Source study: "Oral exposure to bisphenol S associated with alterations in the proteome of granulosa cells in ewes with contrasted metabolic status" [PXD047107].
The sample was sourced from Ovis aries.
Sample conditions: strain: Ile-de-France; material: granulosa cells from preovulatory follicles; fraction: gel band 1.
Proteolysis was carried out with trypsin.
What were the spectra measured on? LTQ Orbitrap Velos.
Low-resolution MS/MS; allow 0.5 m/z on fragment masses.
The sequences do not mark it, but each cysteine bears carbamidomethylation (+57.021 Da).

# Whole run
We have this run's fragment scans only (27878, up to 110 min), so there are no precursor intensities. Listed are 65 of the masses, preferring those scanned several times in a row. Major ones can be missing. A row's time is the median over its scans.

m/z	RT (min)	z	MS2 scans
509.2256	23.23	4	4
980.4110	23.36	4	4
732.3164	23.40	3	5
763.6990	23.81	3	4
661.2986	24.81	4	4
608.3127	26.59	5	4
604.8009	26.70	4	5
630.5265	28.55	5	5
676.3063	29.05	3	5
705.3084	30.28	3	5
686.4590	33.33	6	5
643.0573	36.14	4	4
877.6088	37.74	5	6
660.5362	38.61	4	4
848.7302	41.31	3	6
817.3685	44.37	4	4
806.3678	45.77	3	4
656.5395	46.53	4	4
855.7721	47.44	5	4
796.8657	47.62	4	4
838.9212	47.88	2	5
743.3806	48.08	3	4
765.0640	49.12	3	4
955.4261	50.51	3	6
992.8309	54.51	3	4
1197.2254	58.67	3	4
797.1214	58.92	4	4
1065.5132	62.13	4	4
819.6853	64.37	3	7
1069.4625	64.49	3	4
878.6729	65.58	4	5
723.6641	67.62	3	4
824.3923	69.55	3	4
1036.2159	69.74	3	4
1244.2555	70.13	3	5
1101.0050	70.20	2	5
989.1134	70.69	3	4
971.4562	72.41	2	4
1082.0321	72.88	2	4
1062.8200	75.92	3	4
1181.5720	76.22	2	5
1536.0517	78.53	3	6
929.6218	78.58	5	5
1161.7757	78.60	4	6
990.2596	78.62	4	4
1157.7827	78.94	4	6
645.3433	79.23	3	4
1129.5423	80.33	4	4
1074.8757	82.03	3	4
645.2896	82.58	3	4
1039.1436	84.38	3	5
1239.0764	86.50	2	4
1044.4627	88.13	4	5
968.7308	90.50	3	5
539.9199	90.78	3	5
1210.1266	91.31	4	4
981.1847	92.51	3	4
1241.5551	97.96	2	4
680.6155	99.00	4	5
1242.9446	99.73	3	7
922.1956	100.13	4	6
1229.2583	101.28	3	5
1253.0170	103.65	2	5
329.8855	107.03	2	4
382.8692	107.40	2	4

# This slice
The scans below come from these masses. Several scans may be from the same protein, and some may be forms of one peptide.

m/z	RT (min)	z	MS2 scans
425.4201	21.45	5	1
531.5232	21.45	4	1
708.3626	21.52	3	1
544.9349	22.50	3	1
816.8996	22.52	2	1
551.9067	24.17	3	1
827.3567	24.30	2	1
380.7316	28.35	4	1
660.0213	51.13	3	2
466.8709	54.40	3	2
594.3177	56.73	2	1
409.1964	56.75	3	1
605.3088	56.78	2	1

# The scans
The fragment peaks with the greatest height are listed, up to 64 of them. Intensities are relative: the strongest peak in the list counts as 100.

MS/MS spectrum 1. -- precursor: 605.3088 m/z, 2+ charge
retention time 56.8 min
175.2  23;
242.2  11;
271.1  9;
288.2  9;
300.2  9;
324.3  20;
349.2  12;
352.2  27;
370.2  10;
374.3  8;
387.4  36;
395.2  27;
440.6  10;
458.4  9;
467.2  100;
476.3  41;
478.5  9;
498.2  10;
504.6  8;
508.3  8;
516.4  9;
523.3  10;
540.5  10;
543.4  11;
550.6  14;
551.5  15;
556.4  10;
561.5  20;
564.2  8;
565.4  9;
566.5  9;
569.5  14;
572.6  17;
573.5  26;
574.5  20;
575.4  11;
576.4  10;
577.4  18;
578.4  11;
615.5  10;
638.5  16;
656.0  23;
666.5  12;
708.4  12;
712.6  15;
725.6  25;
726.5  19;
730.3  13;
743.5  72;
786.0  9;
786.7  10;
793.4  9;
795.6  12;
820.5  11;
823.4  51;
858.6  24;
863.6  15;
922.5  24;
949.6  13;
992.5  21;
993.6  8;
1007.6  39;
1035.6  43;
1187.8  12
Assigned peaks: 467.2: b4; 743.5: y6; 823.4: b7; 1035.6: b9; 1007.6: a9; 387.4: y3; 352.2: b3; 922.5: b8; 858.6: y7; 175.2: y1; 992.5: y8-NH3; 324.3: a3; 615.5: y5; 288.2: y2; 516.4: y4; 993.6: y8-NH3 iso1
Proposed sequence: SLEDQVEVLR plus a sodium ion in place of a proton (+21.982 Da), site not determined [strong]

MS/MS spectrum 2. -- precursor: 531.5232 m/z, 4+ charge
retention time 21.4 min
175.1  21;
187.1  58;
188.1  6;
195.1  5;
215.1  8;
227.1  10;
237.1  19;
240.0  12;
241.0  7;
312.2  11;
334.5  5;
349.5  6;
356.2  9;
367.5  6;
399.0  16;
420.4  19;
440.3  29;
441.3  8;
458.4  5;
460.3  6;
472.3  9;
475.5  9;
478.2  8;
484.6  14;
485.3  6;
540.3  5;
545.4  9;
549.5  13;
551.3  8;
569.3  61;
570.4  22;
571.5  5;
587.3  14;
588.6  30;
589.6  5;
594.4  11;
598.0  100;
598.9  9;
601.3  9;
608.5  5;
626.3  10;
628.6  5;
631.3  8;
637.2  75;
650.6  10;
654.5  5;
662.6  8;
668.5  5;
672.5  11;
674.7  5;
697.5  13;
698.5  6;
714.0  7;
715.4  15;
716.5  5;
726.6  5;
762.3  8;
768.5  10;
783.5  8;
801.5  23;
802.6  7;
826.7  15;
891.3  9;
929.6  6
Assigned peaks: 598.0: y10²⁺; 637.2: y16³⁺; 569.3: y4; 187.1: a2; 440.3: y3; 801.5: b7; 570.4: y4 iso1; 175.1: y1; 420.4: y7²⁺; 399.0: y10³⁺; 826.7: y14²⁺; 549.5: y9²⁺; 697.5: y5; 312.2: y2; 672.5: b6; 594.4: y15³⁺; 768.5: y6; 472.3: b4; 601.3: b5; 891.3: y15²⁺; 441.3: y3 iso1; 551.3: y4-H2O or y14³⁺; 215.1: b2; 802.6: b7 iso1; 714.0: b13²⁺; 929.6: b8; 698.5: y5 iso1; 540.3: y9-H2O²⁺; 726.6: y12²⁺
Proposed sequence: TLKEEAEKPEEAAKEQHR [very strong]

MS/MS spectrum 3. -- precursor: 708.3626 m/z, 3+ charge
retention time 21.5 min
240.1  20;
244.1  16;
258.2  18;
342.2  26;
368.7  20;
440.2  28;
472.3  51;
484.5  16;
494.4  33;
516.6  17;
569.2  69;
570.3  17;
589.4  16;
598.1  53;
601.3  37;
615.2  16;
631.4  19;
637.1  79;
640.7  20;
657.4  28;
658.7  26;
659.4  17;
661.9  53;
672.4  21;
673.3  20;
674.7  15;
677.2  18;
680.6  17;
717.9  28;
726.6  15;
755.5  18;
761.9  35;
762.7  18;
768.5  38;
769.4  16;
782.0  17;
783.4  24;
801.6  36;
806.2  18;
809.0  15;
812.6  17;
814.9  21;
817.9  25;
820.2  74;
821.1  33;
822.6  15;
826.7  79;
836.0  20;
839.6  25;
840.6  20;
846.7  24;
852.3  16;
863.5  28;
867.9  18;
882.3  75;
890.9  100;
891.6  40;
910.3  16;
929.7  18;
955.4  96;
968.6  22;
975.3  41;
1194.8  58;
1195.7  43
Same neutral mass as scan 2, in a different charge state and at about the same time. Recurring here: that scan's y3, y4, y6, y10²⁺, y12²⁺, y14²⁺, y15²⁺ and y16³⁺.
Assigned peaks: 890.9: y15²⁺; 955.4: y16²⁺; 826.7: y14²⁺; 637.1: y16³⁺; 569.2: y4; 1194.8: y10; 661.9: y11²⁺; 598.1: y10²⁺; 472.3: b4; 1195.7: y10 iso1; 975.3: b17²⁺; 768.5: y6; 601.3: b5; 801.6: b7; 761.9: y13²⁺; 440.2: y3; 839.6: y7; 783.4: b7-H2O; 968.6: y8; 672.4: b6; 929.7: b8; 570.3: y4 iso1; 769.4: y6 iso1; 726.6: y12²⁺
Proposed sequence: TLKEEAEKPEEAAKEQHR [very strong]

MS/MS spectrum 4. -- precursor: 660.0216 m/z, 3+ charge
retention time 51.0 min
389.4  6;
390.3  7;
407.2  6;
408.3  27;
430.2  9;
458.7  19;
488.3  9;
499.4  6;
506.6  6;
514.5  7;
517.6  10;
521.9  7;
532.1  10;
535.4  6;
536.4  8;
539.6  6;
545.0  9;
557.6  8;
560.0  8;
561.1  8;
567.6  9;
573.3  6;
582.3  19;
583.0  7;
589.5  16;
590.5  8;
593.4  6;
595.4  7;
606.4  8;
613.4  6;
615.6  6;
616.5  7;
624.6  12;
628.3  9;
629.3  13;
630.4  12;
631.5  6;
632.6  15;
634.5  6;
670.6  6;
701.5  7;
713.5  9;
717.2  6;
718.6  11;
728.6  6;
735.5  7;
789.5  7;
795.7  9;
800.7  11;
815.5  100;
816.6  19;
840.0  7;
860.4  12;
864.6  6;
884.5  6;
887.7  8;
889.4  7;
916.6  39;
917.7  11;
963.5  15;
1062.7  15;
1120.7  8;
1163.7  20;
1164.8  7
Assigned peaks: 815.5: y7; 916.6: y8; 408.3: y7²⁺; 1163.7: b10; 458.7: y8²⁺; 582.3: b10²⁺; 816.6: y7 iso1; 589.5: y5; 963.5: b8; 1062.7: b9; 718.6: y6; 917.7: y8 iso1; 800.7: b7; 517.6: y13³⁺; 532.1: b9²⁺; 488.3: y4; 795.7: b14²⁺; 590.5: y5 iso1; 701.5: y6-NH3; 840.0: y14²⁺; 1164.8: b10 iso1; 389.4: y3
Proposed sequence: LSVEKDQYVTPETVTIR [very strong]

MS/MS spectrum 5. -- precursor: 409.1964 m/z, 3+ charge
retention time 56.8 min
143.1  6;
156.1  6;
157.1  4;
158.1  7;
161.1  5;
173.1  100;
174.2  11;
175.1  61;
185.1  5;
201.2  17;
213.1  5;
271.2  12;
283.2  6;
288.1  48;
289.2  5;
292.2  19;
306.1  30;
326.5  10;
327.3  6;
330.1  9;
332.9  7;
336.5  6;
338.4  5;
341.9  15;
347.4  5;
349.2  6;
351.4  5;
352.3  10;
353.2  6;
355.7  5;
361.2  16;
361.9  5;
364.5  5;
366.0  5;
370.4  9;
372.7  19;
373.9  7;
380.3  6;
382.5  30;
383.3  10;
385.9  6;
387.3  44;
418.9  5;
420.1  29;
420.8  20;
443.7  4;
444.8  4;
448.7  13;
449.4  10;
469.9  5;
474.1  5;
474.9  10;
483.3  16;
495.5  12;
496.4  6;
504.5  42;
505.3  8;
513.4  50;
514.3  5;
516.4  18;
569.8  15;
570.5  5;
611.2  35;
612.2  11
Compared with scan 1, the neutral mass is about 15.96 Da heavier. Shared peaks include that scan's y1, y2, y3 and y4. Moved by the same mass: that scan's b4 to 483.3.
Assigned peaks: 173.1: a2; 175.1: y1; 513.4: y8²⁺; 288.1: y2; 387.3: y3; 611.2: b5; 306.1: b5²⁺; 420.1: b7²⁺; 516.4: y4; 201.2: b2; 483.3: b4; 569.8: y9²⁺; 448.7: y7²⁺; 271.2: y2-NH3; 612.2: b5 iso1; 330.1: b3; 158.1: y1-NH3
Proposed sequence: SLEDQVEVLR plus a calcium ion in place of two protons (+37.947 Da), site not determined [strong]

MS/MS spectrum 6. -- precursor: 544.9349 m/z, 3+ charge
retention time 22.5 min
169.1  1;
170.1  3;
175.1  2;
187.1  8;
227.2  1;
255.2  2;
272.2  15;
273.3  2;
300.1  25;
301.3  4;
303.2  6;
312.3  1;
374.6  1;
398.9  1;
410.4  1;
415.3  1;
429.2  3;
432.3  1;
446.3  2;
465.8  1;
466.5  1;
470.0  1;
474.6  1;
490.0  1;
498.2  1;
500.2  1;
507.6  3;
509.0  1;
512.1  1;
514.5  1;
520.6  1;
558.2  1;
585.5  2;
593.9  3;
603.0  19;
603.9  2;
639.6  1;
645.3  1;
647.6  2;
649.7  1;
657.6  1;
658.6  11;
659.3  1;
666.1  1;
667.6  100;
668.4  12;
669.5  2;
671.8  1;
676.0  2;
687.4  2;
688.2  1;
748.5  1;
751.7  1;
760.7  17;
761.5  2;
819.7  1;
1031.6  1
Assigned peaks: 667.6: y11²⁺; 300.1: b2; 603.0: y10²⁺; 760.7: y12²⁺; 272.2: a2; 658.6: y11-H2O²⁺; 303.2: y2; 429.2: b3; 507.6: y12³⁺; 593.9: y10-H2O²⁺; 647.6: y5; 175.1: y1
Proposed sequence: LWEEQQATSKEQR [very strong]

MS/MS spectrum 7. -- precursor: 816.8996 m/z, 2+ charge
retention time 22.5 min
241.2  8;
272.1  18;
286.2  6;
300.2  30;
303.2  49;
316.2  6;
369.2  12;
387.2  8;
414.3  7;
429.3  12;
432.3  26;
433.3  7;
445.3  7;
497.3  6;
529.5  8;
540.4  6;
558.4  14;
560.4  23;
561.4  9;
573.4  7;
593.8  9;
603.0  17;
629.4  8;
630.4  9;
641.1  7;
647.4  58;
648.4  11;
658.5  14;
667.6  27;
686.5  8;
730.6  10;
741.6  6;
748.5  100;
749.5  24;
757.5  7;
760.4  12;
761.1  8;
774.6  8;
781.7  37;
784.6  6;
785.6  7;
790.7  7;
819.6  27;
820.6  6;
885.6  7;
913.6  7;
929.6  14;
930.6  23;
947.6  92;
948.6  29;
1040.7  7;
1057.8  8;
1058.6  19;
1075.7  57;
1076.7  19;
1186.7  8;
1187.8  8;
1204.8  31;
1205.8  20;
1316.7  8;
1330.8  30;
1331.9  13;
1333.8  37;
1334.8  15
Same neutral mass as scan 6, in a different charge state and at about the same time. The peaks in common include scan 6's b2, b3, y2, y5, y10²⁺, y11²⁺ and y12²⁺.
Assigned peaks: 748.5: y6; 947.6: y8; 647.4: y5; 1075.7: y9; 303.2: y2; 1333.8: y11; 1204.8: y10; 300.2: b2; 1330.8: b11; 948.6: y8 iso1; 819.6: y7; 667.6: y11²⁺; 432.3: y3; 749.5: y6 iso1; 930.6: y8-NH3; 560.4: y4; 1205.8: y10 iso1; 1058.6: y9-NH3; 1076.7: y9 iso1; 603.0: y10²⁺; 1334.8: y11 iso1; 558.4: b4; 658.5: y11-H2O²⁺ or a5; 929.6: y8-H2O; 1331.9: b11 iso1; 429.3: b3; 760.4: y12²⁺; 648.4: y5 iso1; 561.4: y4 iso1; 630.4: y5-NH3; 686.5: b5; 529.5: y9-H2O²⁺; 1316.7: y11-NH3; 1187.8: y10-NH3; 1186.7: y10-H2O; 629.4: y5-H2O; 414.3: y3-H2O; 885.6: b7; 433.3: y3 iso1; 540.4: b4-H2O; 286.2: y2-NH3; 820.6: y7 iso1
Proposed sequence: LWEEQQATSKEQR [very strong]

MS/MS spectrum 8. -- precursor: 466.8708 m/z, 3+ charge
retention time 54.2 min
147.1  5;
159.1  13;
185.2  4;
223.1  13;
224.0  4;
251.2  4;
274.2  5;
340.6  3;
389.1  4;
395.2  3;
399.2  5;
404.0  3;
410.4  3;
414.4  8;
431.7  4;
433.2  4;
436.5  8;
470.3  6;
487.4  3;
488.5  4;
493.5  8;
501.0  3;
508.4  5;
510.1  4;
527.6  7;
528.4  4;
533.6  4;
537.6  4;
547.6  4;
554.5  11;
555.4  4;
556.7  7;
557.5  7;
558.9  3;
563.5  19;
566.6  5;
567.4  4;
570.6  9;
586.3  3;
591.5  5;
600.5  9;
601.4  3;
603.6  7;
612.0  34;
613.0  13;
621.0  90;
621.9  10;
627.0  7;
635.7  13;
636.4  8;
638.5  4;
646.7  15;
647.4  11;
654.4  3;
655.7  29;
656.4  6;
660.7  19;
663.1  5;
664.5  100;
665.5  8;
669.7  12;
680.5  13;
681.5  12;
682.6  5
Assigned peaks: no ion series assigned
Proposed sequence: not identified

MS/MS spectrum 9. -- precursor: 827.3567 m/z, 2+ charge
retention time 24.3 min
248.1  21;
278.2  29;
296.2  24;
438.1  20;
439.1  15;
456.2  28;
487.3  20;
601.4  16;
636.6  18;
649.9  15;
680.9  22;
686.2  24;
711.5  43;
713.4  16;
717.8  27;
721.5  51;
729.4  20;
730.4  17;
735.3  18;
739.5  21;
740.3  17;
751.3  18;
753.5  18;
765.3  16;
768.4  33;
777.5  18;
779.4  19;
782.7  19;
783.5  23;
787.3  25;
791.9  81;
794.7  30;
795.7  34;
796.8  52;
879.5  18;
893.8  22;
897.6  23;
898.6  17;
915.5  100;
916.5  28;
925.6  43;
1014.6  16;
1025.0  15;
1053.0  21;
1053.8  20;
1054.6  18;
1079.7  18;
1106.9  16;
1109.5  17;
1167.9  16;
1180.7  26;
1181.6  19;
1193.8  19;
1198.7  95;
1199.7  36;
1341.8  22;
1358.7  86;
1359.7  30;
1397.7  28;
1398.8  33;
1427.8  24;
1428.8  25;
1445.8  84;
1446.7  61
Assigned peaks: 915.5: y7; 1198.7: y10; 1358.7: y11; 1445.8: y12; 791.9: y13²⁺; 1446.7: y12 iso1; 721.5: b7-H2O; 925.6: b8; 1199.7: y10 iso1; 1359.7: y11 iso1; 278.2: b3-H2O; 916.5: y7 iso1; 1397.7: b12; 456.2: b4; 296.2: b3; 897.6: a8 or y7-H2O; 739.5: b7; 729.4: y6; 487.3: y4; 1014.6: y8; 601.4: y5
Proposed sequence: AHSCPSVWQNTEHT [very strong]

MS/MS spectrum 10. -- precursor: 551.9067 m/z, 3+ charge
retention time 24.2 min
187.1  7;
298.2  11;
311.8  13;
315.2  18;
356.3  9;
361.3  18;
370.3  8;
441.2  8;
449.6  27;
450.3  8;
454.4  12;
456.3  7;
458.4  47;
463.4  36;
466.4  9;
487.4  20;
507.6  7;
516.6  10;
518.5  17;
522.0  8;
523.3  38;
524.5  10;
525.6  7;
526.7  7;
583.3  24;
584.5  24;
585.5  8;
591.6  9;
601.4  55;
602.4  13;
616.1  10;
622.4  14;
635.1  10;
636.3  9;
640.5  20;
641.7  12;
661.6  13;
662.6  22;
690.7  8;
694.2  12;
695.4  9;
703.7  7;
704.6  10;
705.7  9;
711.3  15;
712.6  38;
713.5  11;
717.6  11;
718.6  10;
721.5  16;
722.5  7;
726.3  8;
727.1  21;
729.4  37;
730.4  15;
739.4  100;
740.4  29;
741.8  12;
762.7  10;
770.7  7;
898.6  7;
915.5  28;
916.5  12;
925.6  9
The same neutral mass as scan 9, in a different charge state and at about the same time. Shared peaks include scan 9's b4, b7, b8, y4, y5, y6 and y7.
Assigned peaks: 739.4: b7; 601.4: y5; 458.4: y7²⁺; 729.4: y6; 463.4: b8²⁺; 740.4: b7 iso1; 915.5: y7; 583.3: y5-H2O; 487.4: y4; 640.5: b6; 361.3: b7-H2O²⁺; 518.5: b9-H2O²⁺; 721.5: b7-H2O; 730.4: y6 iso1; 602.4: y5 iso1; 916.5: y7 iso1; 454.4: b8-H2O²⁺; 635.1: b11²⁺; 925.6: b8; 370.3: b7²⁺; 898.6: y7-NH3; 722.5: b7-H2O iso1; 456.3: b4
Proposed sequence: AHSCPSVWQNTEHT [very strong]

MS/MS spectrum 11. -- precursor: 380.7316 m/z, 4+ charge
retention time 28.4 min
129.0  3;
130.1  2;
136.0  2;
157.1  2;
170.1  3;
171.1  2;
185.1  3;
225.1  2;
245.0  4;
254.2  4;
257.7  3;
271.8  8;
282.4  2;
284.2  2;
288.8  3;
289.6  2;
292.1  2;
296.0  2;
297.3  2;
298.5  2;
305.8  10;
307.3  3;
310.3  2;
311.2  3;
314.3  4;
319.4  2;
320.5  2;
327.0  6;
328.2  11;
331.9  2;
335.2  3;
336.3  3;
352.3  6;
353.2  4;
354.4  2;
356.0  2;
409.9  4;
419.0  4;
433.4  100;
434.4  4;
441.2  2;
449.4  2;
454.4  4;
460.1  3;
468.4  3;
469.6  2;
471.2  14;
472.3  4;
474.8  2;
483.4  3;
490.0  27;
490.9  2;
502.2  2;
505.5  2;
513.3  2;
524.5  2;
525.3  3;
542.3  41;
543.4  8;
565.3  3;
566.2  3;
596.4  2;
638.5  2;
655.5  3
Assigned peaks: 433.4: y7²⁺; 542.3: b5; 490.0: y8²⁺; 471.2: b4; 328.2: b6²⁺; 271.8: b5²⁺; 543.4: b5 iso1; 472.3: b4 iso1; 655.5: b6
Proposed sequence: KVENALIRPINPR [very strong]

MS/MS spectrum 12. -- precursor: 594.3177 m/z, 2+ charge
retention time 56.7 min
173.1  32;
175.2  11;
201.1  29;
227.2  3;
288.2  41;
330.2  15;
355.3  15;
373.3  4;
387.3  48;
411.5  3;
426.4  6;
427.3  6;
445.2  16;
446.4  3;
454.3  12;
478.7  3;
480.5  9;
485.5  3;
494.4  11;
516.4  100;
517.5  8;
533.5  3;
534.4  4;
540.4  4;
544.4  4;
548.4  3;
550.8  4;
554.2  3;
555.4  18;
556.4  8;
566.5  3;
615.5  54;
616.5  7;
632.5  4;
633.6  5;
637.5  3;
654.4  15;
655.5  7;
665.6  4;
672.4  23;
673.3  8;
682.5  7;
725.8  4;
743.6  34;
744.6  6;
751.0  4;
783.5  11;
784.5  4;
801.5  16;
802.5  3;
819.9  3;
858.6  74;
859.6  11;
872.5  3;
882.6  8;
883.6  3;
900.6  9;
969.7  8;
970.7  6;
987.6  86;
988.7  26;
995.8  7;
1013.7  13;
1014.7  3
Relative to scan 1, the neutral mass is about 21.98 Da lighter. Shared peaks include scan 1's y1, y2, y3, y4, y5, y6 and y7. Shifted by that mass: that scan's b3 to 330.2, b4 to 445.2, b7 to 801.5, b8 to 900.6, b9 to 1013.7.
Assigned peaks: 516.4: y4; 987.6: y8; 858.6: y7; 615.5: y5; 387.3: y3; 288.2: y2; 743.6: y6; 173.1: a2; 201.1: b2; 988.7: y8 iso1; 672.4: b6; 555.4: b5-H2O; 801.5: b7; 445.2: b4; 330.2: b3; 654.4: b6-H2O; 1013.7: b9; 859.6: y7 iso1; 783.5: b7-H2O; 175.2: y1; 494.4: y8²⁺; 900.6: b8; 969.7: y8-H2O; 517.5: y4 iso1; 673.3: b6 iso1; 882.6: b8-H2O; 616.5: y5 iso1; 744.6: y6 iso1; 550.8: y9²⁺; 1014.7: b9 iso1; 802.5: b7 iso1; 872.5: a8
Proposed sequence: SLEDQVEVLR [very strong]

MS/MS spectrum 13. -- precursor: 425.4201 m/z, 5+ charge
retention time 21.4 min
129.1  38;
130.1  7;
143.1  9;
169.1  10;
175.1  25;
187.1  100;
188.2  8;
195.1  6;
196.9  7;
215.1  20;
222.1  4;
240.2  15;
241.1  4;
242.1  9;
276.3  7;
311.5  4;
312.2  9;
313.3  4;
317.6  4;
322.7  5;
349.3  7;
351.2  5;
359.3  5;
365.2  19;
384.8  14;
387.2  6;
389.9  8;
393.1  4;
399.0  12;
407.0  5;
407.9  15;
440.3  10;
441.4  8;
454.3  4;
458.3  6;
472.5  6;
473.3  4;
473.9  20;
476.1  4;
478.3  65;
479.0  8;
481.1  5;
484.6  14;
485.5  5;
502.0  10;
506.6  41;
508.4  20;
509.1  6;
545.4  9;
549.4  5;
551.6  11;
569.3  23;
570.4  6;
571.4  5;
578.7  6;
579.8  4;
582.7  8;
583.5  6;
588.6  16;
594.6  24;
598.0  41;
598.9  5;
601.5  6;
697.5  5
Same neutral mass as scan 2, at another charge and at about the same time. Recurring here: that scan's y2, y3, y4, y5, y9²⁺, y10²⁺, y10³⁺ and y15³⁺.
Assigned peaks: 187.1: a2; 598.0: y10²⁺; 175.1: y1; 594.6: y15³⁺; 569.3: y4; 215.1: b2; 508.4: y13³⁺; 384.8: y6²⁺; 399.0: y10³⁺; 440.3: y3; 312.2: y2; 570.4: y4 iso1; 549.4: y9²⁺; 697.5: y5; 454.3: b4-H2O
Proposed sequence: TLKEEAEKPEEAAKEQHR [very strong]

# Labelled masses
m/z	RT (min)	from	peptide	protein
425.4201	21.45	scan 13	TLKEEAEKPEEAAKEQHR	PRKCSH
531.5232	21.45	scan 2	TLKEEAEKPEEAAKEQHR	PRKCSH
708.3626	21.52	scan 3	TLKEEAEKPEEAAKEQHR	PRKCSH
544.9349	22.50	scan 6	LWEEQQATSKEQR	PRKCSH
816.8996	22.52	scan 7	LWEEQQATSKEQR	PRKCSH
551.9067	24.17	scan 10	AHSCPSVWQNTEHT	PROS1
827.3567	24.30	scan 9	AHSCPSVWQNTEHT	PROS1
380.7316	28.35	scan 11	KVENALIRPINPR	PROS1
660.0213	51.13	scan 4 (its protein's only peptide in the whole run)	LSVEKDQYVTPETVTIR	Sushi domain-containing protein (A0A835ZV94) (rests on one peptide)
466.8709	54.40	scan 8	not assigned	-
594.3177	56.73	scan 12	SLEDQVEVLR	PRKCSH
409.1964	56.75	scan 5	SLEDQVEVLR and a calcium ion in place of two protons (+37.947 Da), position not fixed by the fragments	PRKCSH
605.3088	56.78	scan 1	SLEDQVEVLR + a sodium ion in place of a proton (+21.982 Da) (site open)	PRKCSH

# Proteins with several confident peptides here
- Scans 1, 2, 3, 5, 6, 7, 12 and 13: 3 peptides of PRKCSH beta subunit of glucosidase II (PRKCSH, A0AC11D1A6). These scans cover residues 264-291 and 293-305 of its 630 residues.
- Scans 9, 10 and 11: 2 peptides of Protein S (PROS1, A0AC11DUM8). These scans cover residues 481-493 and 710-723 of its 723 residues.